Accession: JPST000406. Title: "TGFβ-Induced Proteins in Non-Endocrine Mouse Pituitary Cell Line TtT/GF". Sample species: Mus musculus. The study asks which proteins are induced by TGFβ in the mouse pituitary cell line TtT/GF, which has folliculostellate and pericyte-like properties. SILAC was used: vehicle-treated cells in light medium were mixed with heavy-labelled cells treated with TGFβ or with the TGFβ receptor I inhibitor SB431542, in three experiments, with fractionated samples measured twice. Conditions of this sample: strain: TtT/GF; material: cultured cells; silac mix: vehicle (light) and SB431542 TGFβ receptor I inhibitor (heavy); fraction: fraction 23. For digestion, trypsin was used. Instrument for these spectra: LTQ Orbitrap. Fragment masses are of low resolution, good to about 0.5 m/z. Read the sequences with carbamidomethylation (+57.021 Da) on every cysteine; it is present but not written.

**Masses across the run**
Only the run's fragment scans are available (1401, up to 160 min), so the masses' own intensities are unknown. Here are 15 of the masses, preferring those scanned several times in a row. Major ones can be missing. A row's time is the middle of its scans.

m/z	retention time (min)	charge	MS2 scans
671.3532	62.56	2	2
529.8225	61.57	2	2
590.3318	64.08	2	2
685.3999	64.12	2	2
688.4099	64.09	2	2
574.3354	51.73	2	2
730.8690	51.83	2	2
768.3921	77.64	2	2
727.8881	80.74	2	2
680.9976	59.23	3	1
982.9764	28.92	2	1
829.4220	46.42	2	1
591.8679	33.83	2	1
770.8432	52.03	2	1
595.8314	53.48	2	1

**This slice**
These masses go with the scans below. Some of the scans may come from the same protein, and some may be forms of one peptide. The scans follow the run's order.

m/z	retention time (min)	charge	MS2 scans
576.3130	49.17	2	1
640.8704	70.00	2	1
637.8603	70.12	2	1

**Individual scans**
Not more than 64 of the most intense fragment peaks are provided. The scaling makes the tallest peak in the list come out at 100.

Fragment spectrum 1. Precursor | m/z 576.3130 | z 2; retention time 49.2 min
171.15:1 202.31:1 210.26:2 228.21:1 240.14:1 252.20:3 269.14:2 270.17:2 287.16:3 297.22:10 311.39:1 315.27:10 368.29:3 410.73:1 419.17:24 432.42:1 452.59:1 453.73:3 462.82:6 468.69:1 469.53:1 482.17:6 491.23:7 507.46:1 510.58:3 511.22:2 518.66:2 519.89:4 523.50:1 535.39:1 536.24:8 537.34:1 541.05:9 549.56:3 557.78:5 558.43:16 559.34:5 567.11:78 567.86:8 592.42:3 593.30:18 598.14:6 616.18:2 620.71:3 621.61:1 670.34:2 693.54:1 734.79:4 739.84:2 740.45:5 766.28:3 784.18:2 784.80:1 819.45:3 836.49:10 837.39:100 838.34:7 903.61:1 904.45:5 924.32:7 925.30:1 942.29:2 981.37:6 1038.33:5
Best match: LGGSPFGPAGTGK[+6.0201]
ID confidence: almost certain, 99%
Other possibilities: none
From: Cytoplasmic dynein 1 heavy chain 1 (Dync1h1, Q9JHU4)
Marked peaks: 837.39 y9+ | 567.11 precursor-H2O++ | 419.17 y9++ | 593.30 y7+ | 315.27 b4+ | 297.22 b4-H2O+ or y7++ | 541.05 b6-H2O+ | 536.24 y6+ | 491.23 y11++ | 838.34 y9+ isotope | 462.82 y10++ | 598.14 b7-H2O+ | 740.45 y8+ | 1038.33 y12+ | 519.89 y12++ | 819.45 y9-H2O+ | 287.16 a4+ | 368.29 y4+ | 766.28 b9-H2O+ | 616.18 b7+ | 942.29 b11+ | 537.34 y6+ isotope

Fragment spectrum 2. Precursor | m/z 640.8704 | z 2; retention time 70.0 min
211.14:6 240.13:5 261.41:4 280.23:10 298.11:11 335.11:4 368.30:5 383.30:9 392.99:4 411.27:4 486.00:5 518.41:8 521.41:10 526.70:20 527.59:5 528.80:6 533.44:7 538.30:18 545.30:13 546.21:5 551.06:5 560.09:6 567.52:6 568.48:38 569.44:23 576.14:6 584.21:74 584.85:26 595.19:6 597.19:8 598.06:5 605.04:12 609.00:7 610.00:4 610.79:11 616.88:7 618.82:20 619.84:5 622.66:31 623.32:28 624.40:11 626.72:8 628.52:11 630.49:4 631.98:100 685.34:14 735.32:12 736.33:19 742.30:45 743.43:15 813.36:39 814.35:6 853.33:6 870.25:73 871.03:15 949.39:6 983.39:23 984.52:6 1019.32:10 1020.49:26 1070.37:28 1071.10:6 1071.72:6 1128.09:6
Best match: LPSLGAGFSQGLK[+6.0201]
ID confidence: almost certain, 99%
Other possibilities: none
From: Proline-, glutamic acid- and leucine-rich protein 1 (Pelp1, Q9DBD5)
Marked peaks: 631.98 precursor-H2O++ | 584.21 y12++ | 870.25 y9+ | 742.30 y7+ | 813.36 y8+ | 1070.37 y11+ | 983.39 y10+ | 526.70 y11-H2O++ | 538.30 y5+ | 743.43 y7+ isotope | 685.34 y6+ | 298.11 b3+ | 280.23 b3-H2O+ | 984.52 y10+ isotope | 853.33 y9-NH3+ | 814.35 y8+ isotope | 211.14 b2+ | 411.27 b4+

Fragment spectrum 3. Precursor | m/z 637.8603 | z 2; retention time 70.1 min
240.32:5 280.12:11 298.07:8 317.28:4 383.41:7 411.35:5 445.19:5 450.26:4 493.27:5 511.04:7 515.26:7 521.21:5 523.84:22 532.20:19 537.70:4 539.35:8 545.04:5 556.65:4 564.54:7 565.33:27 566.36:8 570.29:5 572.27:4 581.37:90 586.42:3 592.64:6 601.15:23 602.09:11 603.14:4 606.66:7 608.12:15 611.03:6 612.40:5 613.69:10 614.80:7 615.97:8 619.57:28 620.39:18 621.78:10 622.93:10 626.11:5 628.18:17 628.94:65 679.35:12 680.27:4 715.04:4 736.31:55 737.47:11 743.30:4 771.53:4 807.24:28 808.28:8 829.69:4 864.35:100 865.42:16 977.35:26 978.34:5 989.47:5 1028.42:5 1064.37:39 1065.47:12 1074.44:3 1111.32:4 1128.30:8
Against scan 2, this peptide measures about 6.02 Da lighter. The peaks in common include that scan's b3+ and b4+. Shifted by that mass: that scan's y5+ to 532.20, y6+ to 679.35, y7+ to 736.31, y8+ to 807.24, y9+ to 864.35.
Best match: LPSLGAGFSQGLK
ID confidence: almost certain, 99%
Other possibilities: none
From: Proline-, glutamic acid- and leucine-rich protein 1 (Pelp1, Q9DBD5)
Marked peaks: 864.35 y9+ | 581.37 y12++ | 628.94 precursor-H2O++ | 736.31 y7+ | 1064.37 y11+ | 807.24 y8+ | 977.35 y10+ | 523.84 y11-H2O++ | 532.20 y5+ | 865.42 y9+ isotope | 1065.47 y11+ isotope | 679.35 y6+ | 737.47 y7+ isotope | 280.12 b3-H2O+ | 539.35 b6+ | 808.28 y8+ isotope | 298.07 b3+ | 515.26 y5-NH3+ | 521.21 b6-H2O+ | 978.34 y10+ isotope | 445.19 y4+ | 411.35 b4+ | 317.28 y3+ | 743.30 b8+ | 680.27 y6+ isotope | 450.26 b5-H2O+

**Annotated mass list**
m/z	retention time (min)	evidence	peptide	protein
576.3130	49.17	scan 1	LGGSPFGPAGTGK[+6.0201]	Dync1h1
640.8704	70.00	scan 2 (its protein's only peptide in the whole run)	LPSLGAGFSQGLK[+6.0201]	Pelp1 (rests on one peptide)
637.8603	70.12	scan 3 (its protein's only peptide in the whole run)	LPSLGAGFSQGLK	Pelp1 (rests on one peptide)